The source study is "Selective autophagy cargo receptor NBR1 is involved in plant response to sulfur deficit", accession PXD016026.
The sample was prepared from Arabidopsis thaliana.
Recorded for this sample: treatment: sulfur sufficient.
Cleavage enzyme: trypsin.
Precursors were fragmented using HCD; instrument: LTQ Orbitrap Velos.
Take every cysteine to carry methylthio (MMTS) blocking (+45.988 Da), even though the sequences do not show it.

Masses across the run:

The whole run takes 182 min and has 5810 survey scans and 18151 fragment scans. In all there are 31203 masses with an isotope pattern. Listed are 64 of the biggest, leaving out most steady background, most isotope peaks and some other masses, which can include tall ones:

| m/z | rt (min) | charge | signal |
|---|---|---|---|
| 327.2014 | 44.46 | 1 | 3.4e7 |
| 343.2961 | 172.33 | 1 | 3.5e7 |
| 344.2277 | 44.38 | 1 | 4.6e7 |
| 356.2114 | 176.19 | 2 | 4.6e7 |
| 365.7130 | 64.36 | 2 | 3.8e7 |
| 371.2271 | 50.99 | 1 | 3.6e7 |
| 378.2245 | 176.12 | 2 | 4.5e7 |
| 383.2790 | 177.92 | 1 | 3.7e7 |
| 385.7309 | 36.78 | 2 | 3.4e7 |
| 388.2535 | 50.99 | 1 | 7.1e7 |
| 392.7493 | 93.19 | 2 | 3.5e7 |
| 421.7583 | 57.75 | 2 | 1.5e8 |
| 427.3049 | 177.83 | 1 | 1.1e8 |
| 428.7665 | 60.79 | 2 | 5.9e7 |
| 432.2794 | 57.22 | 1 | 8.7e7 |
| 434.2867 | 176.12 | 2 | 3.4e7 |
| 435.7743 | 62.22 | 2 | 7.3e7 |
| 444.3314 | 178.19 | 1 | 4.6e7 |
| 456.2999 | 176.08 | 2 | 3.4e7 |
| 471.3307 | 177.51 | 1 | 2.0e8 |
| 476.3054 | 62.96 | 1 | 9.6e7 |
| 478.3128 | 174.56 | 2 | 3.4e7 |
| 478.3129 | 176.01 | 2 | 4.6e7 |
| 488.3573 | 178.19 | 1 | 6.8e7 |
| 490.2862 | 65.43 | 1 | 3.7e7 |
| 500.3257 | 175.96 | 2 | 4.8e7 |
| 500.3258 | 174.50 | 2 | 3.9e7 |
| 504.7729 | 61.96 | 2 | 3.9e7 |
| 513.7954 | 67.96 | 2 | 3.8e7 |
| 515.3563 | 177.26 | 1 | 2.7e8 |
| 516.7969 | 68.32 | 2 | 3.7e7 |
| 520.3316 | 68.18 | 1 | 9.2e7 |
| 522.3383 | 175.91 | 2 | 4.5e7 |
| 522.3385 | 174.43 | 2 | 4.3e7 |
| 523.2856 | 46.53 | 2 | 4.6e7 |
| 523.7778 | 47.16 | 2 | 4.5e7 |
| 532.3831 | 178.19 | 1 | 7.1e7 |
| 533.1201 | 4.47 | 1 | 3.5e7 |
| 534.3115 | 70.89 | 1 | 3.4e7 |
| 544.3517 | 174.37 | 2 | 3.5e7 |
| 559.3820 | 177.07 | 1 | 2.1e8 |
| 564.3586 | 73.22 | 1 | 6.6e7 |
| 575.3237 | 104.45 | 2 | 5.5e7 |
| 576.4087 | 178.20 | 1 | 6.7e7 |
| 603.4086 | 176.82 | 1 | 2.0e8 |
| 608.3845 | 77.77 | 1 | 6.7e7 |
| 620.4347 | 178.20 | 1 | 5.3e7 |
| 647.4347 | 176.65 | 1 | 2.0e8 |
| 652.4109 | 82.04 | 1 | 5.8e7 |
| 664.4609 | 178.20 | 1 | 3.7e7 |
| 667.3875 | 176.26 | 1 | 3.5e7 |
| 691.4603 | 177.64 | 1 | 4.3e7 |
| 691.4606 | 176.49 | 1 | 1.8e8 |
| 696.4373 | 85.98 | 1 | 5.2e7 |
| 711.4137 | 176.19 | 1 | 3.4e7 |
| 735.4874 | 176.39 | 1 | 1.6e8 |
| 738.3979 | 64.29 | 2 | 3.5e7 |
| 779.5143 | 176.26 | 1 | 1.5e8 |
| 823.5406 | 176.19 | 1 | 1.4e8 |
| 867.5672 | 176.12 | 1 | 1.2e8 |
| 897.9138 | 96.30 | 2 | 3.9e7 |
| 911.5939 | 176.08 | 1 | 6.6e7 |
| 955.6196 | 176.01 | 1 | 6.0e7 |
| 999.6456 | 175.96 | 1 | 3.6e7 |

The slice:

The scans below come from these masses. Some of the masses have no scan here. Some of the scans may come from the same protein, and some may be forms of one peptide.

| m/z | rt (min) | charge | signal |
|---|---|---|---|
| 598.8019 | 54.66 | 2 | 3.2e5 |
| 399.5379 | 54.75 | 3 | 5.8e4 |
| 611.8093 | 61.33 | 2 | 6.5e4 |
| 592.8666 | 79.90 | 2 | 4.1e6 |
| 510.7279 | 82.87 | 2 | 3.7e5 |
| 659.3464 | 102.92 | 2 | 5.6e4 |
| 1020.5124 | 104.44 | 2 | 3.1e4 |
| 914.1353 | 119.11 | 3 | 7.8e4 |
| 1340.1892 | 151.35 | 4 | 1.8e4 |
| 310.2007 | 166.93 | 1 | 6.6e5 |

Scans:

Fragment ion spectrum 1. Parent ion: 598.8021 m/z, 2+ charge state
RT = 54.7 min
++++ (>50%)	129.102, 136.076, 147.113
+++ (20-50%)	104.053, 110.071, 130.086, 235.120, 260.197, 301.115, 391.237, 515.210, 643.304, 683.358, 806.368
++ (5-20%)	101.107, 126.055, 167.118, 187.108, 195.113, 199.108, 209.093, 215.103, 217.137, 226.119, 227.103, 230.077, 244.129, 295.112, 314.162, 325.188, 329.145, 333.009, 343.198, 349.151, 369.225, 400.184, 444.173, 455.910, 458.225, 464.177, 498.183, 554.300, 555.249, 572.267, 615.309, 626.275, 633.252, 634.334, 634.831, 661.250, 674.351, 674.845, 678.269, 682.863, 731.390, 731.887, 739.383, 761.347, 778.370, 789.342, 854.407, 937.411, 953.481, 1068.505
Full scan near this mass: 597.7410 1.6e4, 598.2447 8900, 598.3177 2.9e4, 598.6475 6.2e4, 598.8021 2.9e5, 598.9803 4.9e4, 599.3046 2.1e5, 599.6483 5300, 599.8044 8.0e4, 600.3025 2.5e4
Annotated peaks: 147.113 -> y1 +K, 260.197 -> y2 +I, 391.237 -> y3 +M, 554.300 -> y4 +Y, 739.383 -> y6 +NA, 854.407 -> y7 +D, 953.481 -> y8 +V, 1068.505 -> y9 +D, 244.129 -> b2 +KD, 343.198 -> b3 +V, 458.225 -> b4 +D, 572.267 -> b5 +N, 643.304 -> b6 +A, 806.368 -> b7 +Y, 937.411 -> b8 +M, 129.102 -> y1-H2O, 130.086 -> y1-NH3, 226.119 -> b2-H2O, 227.103 -> b2-NH3, 325.188 -> b3-H2O, 626.275 -> b6-NH3, 789.342 -> b7-NH3, 101.107 -> a1, 615.309 -> a6, 778.370 -> a7, 187.108 -> int. DV-CO, 215.103 -> int. DV, 230.077 -> int. DN, 295.112 -> int. YM, 301.115 -> int. DNA, 329.145 -> int. VDN, 349.151 -> int. NAY, 400.184 -> int. VDNA, 444.173 -> int. DVDN, 464.177 -> int. DNAY, 104.053 -> M immonium, 136.076 -> Y immonium
Sequence: KDVDNAYMIK
ID confidence: 99%

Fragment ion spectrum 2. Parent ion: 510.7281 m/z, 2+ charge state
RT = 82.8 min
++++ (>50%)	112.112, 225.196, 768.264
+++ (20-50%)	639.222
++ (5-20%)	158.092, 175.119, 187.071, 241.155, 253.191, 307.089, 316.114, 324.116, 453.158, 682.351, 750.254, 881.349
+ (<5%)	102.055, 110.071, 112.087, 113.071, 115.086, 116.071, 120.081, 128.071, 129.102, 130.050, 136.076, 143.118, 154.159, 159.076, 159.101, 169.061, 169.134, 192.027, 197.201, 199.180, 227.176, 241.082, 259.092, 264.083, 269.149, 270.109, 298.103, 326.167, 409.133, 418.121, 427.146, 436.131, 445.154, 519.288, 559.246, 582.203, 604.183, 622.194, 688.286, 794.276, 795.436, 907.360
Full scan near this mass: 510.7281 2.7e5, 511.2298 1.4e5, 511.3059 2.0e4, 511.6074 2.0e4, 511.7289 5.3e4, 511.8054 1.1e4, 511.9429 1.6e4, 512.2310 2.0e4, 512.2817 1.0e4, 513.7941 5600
Annotated peaks: 175.119 -> y1 +R, 324.116 -> y2 +C, 453.158 -> y3 +E, 582.203 -> y4 +E, 639.222 -> y5 +G, 768.264 -> y6 +E, 881.349 -> y7 +L, 253.191 -> b2 +[Delta:H(2)C(2)]-LL, 158.092 -> y1-NH3, 307.089 -> y2-NH3, 436.131 -> y3-NH3, 622.194 -> y5-NH3, 750.254 -> y6-H2O, 112.112 -> a1, 225.196 -> a2, 159.076 -> int. EG-CO, 169.061 -> int. EG-H2O, 187.071 -> int. EG, 241.082 -> int. EE-H2O, 259.092 -> int. EE, 298.103 -> int. EGE-H2O, 316.114 -> int. EGE, 445.154 -> int. EGEE, 102.055 -> E immonium, 112.087 -> R-NH3 immonium
Sequence: [Delta:H(2)C(2)]-LLEGEECR
ID confidence: 90%

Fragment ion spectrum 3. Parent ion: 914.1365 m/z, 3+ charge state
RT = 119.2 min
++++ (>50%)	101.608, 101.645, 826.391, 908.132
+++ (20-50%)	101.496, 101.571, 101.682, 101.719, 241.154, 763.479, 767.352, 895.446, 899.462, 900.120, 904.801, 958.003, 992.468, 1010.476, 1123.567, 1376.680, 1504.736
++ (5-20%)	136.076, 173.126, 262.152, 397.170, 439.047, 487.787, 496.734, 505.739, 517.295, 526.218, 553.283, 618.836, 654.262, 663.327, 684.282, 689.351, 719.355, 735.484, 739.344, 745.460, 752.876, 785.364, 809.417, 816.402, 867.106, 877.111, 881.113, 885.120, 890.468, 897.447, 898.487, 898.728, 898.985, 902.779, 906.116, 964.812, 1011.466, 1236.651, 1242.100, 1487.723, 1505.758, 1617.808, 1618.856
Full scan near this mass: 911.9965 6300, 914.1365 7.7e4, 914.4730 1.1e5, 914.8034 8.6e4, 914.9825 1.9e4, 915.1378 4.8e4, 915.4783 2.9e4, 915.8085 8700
Annotated peaks: 895.446 -> y7, 1010.476 -> y8 +N[Deamidated], 1123.567 -> y9 +L, 1236.651 -> y10 +I, 1504.736 -> b11, 752.876 -> b11++, 1617.808 -> b12 +I, 809.417 -> b12++, 992.468 -> y8-H2O, 1487.723 -> b11-NH3, 908.132 -> prec-H2O+++, 136.076 -> Y immonium
Sequence: LFWDYLN[Deamidated]YKFIILN[Deamidated]FEYNLIP
ID confidence: 40%
Alternatives: LFWDYLN[Deamidated]YKFIILNFEYN[Deamidated]LIP - 10%
From: Putative B3 domain-containing protein At2g21920 (At2g21920, Q9SJ07), if the peptide is right

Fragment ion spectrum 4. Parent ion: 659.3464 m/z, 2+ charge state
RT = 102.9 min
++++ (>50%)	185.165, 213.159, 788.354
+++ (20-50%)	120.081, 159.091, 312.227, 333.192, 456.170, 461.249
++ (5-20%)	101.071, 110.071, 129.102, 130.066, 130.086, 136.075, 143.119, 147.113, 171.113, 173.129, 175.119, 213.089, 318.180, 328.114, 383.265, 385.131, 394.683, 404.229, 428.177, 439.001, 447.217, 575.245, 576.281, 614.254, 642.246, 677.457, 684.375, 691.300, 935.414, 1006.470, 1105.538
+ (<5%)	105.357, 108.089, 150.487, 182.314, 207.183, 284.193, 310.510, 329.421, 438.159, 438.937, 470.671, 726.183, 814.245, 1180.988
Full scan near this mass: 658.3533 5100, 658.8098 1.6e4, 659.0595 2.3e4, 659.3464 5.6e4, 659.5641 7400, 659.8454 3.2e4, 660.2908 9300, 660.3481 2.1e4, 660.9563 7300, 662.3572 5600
Annotated peaks: 147.113 -> y1 +K, 333.192 -> y2 +W, 404.229 -> y3 +A, 461.249 -> y4 +G, 576.281 -> y5 +D, 691.300 -> y6 +D, 788.354 -> y7 +P, 394.683 -> y7++, 935.414 -> y8 +F, 1006.470 -> y9 +A, 1105.538 -> y10 +V, 213.159 -> b2 +VI, 312.227 -> b3 +V, 383.265 -> b4 +A, 129.102 -> y1-H2O, 130.086 -> y1-NH3, 185.165 -> a2, 143.119 -> int. VA-CO, 171.113 -> int. VA, 318.180 -> int. VAF, 328.114 -> int. PDD, 456.170 -> int. PDDGA, 120.081 -> F immonium, 159.091 -> W immonium
Sequence: VIVAFPDDGAWK
ID confidence: 99%
From: Ribose-phosphate pyrophosphokinase 4 (PRS4, Q680A5)

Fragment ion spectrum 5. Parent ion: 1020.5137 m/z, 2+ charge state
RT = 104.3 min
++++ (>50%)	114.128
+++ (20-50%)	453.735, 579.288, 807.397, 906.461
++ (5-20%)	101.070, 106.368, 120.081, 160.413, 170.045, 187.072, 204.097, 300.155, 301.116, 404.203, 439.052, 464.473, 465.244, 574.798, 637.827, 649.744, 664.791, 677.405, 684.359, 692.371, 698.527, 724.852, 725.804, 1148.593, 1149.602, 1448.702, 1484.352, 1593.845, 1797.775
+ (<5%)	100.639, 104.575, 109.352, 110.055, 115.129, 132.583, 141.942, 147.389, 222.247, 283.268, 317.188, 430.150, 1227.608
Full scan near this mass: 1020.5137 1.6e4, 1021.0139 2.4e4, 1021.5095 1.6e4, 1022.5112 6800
Annotated peaks: none
Sequence: not identified

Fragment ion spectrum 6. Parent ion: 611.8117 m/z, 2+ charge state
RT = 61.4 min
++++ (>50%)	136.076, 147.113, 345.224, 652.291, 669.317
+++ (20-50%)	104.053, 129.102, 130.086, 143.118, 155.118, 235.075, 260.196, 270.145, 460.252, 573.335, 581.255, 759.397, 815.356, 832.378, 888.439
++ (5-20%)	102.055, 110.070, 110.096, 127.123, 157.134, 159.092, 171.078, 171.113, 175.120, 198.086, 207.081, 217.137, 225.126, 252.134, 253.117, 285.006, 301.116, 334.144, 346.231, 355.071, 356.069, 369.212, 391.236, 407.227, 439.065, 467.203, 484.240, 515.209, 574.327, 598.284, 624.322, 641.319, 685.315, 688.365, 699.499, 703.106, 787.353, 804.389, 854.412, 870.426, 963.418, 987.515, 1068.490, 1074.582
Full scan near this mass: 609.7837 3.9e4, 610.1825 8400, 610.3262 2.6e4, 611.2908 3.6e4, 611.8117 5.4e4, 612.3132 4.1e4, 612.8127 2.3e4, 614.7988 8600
Relative to scan 1, this peptide measures about 26.02 Da heavier. The peaks in common include scan 1's y1, y2, y3, y7 and y9. Shifted by that mass: scan 1's b2 to 270.145, b3 to 369.212, b4 to 484.240, b5 to 598.284, b6 to 669.317.
Annotated peaks: 147.113 -> y1 +K, 260.196 -> y2 +I, 391.236 -> y3 +M, 854.412 -> y7, 1068.490 -> y9 +DV, 155.118 -> b1 +[Delta:H(2)C(2)]-K, 270.145 -> b2 +D, 369.212 -> b3 +V, 484.240 -> b4 +D, 598.284 -> b5 +N, 669.317 -> b6 +A, 832.378 -> b7 +Y, 963.418 -> b8 +M, 129.102 -> y1-H2O, 130.086 -> y1-NH3, 252.134 -> b2-H2O, 253.117 -> b2-NH3, 581.255 -> b5-NH3, 652.291 -> b6-NH3, 815.356 -> b7-NH3, 127.123 -> a1, 804.389 -> a7, 301.116 -> int. DNA, 104.053 -> M immonium, 136.076 -> Y immonium
Sequence: [Delta:H(2)C(2)]-KDVDNAYMIK
ID confidence: 90%

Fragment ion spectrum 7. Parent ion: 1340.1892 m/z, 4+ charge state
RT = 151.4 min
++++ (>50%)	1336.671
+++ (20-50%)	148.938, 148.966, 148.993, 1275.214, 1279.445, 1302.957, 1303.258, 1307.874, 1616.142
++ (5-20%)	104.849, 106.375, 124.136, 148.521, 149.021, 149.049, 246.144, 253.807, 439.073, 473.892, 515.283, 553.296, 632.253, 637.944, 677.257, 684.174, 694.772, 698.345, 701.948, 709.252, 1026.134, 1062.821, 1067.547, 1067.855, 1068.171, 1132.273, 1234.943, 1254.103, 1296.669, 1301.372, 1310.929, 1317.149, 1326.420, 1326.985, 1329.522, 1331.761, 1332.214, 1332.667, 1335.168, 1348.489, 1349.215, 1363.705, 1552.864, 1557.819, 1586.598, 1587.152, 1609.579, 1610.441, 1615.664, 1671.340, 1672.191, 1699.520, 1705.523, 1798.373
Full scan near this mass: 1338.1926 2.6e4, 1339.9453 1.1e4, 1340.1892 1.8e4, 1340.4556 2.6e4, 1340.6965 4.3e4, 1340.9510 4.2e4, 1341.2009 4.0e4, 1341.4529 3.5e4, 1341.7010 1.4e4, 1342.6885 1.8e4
Annotated peaks: none
Sequence: unidentified

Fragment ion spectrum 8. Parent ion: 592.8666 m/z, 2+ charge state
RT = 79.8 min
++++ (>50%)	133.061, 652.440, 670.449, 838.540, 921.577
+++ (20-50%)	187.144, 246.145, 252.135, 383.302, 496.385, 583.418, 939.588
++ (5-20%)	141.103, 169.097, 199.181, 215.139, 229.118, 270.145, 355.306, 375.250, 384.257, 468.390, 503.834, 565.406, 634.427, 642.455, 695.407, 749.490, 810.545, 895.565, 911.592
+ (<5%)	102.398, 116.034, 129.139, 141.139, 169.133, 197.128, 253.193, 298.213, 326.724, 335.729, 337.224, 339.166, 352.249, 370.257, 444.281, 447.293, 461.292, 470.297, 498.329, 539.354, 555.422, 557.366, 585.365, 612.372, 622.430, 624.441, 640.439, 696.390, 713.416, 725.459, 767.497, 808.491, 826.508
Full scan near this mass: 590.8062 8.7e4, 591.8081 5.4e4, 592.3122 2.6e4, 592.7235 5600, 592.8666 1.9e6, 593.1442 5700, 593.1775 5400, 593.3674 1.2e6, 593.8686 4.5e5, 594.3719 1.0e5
Annotated peaks: none
Sequence: unidentified

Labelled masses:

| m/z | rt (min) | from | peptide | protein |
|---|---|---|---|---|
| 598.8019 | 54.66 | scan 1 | KDVDNAYMIK | - |
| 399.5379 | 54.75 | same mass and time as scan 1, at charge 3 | KDVDNAYMIK | - |
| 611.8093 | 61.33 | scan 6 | [Delta:H(2)C(2)]-KDVDNAYMIK | - |
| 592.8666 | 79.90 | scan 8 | no label | - |
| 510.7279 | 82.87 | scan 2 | [Delta:H(2)C(2)]-LLEGEECR | - |
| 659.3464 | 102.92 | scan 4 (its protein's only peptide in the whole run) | VIVAFPDDGAWK | PRS4 (rests on one peptide) |
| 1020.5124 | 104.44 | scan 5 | no label | - |
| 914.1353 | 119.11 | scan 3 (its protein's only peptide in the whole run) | LFWDYLN[Deamidated]YKFIILN[Deamidated]FEYNLIP (only a guess) | At2g21920, if the peptide is right (rests on one peptide) |
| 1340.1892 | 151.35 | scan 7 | no label | - |
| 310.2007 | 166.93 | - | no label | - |